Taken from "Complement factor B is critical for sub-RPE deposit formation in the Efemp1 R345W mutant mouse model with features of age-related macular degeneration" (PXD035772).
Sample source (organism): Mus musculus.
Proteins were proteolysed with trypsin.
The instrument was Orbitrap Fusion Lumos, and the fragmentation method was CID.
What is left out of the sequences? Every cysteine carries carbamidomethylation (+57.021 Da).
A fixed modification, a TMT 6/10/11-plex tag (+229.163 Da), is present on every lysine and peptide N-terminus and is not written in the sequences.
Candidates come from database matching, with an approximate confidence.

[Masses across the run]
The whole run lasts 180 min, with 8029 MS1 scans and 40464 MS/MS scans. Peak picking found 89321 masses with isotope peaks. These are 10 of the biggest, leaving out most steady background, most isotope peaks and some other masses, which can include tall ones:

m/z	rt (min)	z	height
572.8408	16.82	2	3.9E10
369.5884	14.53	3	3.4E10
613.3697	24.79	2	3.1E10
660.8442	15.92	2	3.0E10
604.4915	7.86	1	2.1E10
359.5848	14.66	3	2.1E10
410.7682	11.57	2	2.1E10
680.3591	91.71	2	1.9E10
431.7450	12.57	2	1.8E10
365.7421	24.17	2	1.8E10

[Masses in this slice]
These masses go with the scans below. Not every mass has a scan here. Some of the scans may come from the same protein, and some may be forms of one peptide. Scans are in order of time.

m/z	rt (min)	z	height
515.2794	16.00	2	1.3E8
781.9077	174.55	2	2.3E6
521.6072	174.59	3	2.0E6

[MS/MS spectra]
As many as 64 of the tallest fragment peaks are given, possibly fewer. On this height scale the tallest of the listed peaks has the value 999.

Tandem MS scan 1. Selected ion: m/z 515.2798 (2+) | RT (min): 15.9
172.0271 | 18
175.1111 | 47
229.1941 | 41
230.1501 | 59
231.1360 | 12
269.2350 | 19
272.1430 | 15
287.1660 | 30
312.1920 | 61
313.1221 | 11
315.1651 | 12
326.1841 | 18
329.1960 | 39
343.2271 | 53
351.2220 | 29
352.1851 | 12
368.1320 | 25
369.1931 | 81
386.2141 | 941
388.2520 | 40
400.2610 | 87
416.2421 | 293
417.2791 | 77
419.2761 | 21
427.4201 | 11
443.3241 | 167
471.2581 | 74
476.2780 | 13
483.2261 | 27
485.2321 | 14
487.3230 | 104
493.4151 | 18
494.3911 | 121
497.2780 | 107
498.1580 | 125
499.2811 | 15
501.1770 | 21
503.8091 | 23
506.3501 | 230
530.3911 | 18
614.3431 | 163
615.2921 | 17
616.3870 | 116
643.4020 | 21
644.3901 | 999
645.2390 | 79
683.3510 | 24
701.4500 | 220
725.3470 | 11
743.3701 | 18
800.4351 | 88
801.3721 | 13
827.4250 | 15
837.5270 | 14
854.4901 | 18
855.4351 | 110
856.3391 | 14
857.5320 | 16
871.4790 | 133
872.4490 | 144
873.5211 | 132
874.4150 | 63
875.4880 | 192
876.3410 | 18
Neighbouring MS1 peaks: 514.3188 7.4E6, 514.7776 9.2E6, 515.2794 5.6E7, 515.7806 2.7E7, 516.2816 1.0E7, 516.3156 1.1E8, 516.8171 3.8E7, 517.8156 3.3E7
Proposed peptide: GEVEGPGR (confidence 99%)
From: Periaxin (Prx, O55103)
Peaks accounted for: 329.20: y3 | 369.19: y4-NH3 | 386.21: y4 | 388.25: a2 | 416.24: b2 | 487.32: a3 | 497.28: b3-H2O | 614.34: y6 | 683.35: b5-H2O | 725.35: y7-H2O | 743.37: y7 | 855.44: b7

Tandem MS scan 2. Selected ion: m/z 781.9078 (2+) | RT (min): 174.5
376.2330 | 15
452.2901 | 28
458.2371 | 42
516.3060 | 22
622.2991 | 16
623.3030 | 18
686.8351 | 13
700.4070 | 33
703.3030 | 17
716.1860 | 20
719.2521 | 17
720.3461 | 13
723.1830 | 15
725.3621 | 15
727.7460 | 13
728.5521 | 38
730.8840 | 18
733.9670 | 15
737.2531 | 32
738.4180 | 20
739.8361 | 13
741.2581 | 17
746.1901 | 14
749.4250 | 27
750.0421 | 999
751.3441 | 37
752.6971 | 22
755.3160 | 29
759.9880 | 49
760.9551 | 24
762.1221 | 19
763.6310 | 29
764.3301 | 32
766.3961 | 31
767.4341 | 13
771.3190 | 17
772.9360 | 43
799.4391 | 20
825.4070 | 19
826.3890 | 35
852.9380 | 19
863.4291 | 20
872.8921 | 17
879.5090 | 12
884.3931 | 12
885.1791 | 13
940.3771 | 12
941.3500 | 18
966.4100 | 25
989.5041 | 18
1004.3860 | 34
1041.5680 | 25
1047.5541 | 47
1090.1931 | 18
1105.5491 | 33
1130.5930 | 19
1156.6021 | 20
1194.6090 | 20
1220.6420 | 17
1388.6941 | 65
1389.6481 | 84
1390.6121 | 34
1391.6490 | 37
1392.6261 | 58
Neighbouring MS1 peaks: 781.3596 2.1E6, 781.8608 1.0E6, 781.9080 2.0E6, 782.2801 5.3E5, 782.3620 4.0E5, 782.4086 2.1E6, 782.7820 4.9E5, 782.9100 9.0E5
Proposed peptide: IDLEAFEM[Oxidation]PPR (confidence 90%)
From: Isoform 3 of Titin (Ttn, A2ASS6-3) (or a close relative)
Peaks accounted for: 700.41: b4 | 772.94: precursor-H2O^2 | 863.43: y7 | 1047.55: b7 | 1105.55: y9 | 1130.59: b8-CH4SO | 1194.61: b8 | 1388.69: b10

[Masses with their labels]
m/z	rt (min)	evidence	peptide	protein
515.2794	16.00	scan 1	GEVEGPGR	Prx
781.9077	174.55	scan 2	IDLEAFEM[Oxidation]PPR	Ttn (or a close relative)
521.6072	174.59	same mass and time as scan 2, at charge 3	IDLEAFEM[Oxidation]PPR	Ttn (or a close relative)